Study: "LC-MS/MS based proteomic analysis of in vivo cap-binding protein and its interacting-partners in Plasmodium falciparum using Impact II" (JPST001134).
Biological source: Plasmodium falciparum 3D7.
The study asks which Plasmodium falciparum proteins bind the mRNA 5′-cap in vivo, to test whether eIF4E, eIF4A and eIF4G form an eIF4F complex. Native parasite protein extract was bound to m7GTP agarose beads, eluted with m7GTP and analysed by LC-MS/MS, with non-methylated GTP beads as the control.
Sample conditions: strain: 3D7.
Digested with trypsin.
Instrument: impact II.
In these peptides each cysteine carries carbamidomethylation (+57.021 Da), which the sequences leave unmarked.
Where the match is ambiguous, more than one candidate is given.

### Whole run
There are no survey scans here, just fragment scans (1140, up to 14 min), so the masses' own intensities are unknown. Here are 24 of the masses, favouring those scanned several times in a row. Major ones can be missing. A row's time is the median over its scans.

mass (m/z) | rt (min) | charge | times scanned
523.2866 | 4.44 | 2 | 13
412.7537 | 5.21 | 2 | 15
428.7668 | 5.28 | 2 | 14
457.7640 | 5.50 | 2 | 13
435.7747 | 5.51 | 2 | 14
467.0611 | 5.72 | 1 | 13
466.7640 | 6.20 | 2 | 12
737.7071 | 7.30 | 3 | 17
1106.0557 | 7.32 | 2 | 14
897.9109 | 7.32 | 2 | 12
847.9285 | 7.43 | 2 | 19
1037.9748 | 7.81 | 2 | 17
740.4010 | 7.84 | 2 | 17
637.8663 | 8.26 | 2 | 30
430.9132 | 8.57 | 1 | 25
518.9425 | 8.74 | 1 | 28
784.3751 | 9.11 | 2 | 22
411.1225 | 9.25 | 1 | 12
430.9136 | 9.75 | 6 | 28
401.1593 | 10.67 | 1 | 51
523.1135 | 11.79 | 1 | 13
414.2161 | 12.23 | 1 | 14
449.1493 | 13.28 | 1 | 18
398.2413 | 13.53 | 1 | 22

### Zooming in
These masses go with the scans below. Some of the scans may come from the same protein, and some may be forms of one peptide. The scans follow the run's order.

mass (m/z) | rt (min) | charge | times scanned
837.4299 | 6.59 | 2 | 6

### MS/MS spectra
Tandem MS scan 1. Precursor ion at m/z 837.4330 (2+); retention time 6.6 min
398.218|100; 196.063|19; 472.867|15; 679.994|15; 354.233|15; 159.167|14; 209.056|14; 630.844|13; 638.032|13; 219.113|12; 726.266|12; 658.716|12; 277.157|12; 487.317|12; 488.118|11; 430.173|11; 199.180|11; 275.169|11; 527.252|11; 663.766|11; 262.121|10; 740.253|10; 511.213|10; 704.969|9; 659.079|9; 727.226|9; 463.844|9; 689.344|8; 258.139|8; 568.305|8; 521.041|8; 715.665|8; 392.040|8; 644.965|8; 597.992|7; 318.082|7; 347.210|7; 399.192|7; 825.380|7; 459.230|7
Call: LFHPEEISSM[+15.9949]VLQK
P(correct): 0.60
Protein: Heat shock 70 kDa protein (P11144), if the peptide is right
Annotation:
  398.218 b3
  487.317 y4
  275.169 y2

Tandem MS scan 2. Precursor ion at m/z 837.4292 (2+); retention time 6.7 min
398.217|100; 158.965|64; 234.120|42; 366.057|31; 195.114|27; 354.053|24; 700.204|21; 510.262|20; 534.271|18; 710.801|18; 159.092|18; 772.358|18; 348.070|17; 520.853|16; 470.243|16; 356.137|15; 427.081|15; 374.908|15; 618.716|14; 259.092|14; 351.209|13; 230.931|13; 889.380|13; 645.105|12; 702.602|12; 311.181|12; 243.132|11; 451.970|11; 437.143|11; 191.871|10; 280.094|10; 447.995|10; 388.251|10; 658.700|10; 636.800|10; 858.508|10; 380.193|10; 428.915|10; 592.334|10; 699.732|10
Call: LFHPEEISSM[+15.9949]VLQK
P(correct): 0.60
Protein: Heat shock 70 kDa protein (P11144), if the peptide is right
Annotation:
  398.217 b3
  388.251 y3

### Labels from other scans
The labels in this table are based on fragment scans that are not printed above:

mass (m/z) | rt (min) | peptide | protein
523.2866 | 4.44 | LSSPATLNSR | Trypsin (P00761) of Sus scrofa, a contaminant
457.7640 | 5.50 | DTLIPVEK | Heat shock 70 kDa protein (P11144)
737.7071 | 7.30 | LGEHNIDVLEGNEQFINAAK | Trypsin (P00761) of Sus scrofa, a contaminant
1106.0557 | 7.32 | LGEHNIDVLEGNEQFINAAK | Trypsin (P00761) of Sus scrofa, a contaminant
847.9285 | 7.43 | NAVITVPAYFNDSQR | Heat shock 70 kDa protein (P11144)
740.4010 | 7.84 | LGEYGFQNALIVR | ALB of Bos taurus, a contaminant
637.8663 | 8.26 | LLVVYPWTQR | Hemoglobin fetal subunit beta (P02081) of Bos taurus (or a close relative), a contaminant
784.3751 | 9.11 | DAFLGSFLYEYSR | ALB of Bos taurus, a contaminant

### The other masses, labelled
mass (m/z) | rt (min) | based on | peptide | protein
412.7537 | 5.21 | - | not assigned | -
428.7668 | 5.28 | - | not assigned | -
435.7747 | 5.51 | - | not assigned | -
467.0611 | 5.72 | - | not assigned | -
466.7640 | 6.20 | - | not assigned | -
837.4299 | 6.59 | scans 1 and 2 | LFHPEEISSM[+15.9949]VLQK (uncertain) | Heat shock 70 kDa protein (P11144), if the peptide is right
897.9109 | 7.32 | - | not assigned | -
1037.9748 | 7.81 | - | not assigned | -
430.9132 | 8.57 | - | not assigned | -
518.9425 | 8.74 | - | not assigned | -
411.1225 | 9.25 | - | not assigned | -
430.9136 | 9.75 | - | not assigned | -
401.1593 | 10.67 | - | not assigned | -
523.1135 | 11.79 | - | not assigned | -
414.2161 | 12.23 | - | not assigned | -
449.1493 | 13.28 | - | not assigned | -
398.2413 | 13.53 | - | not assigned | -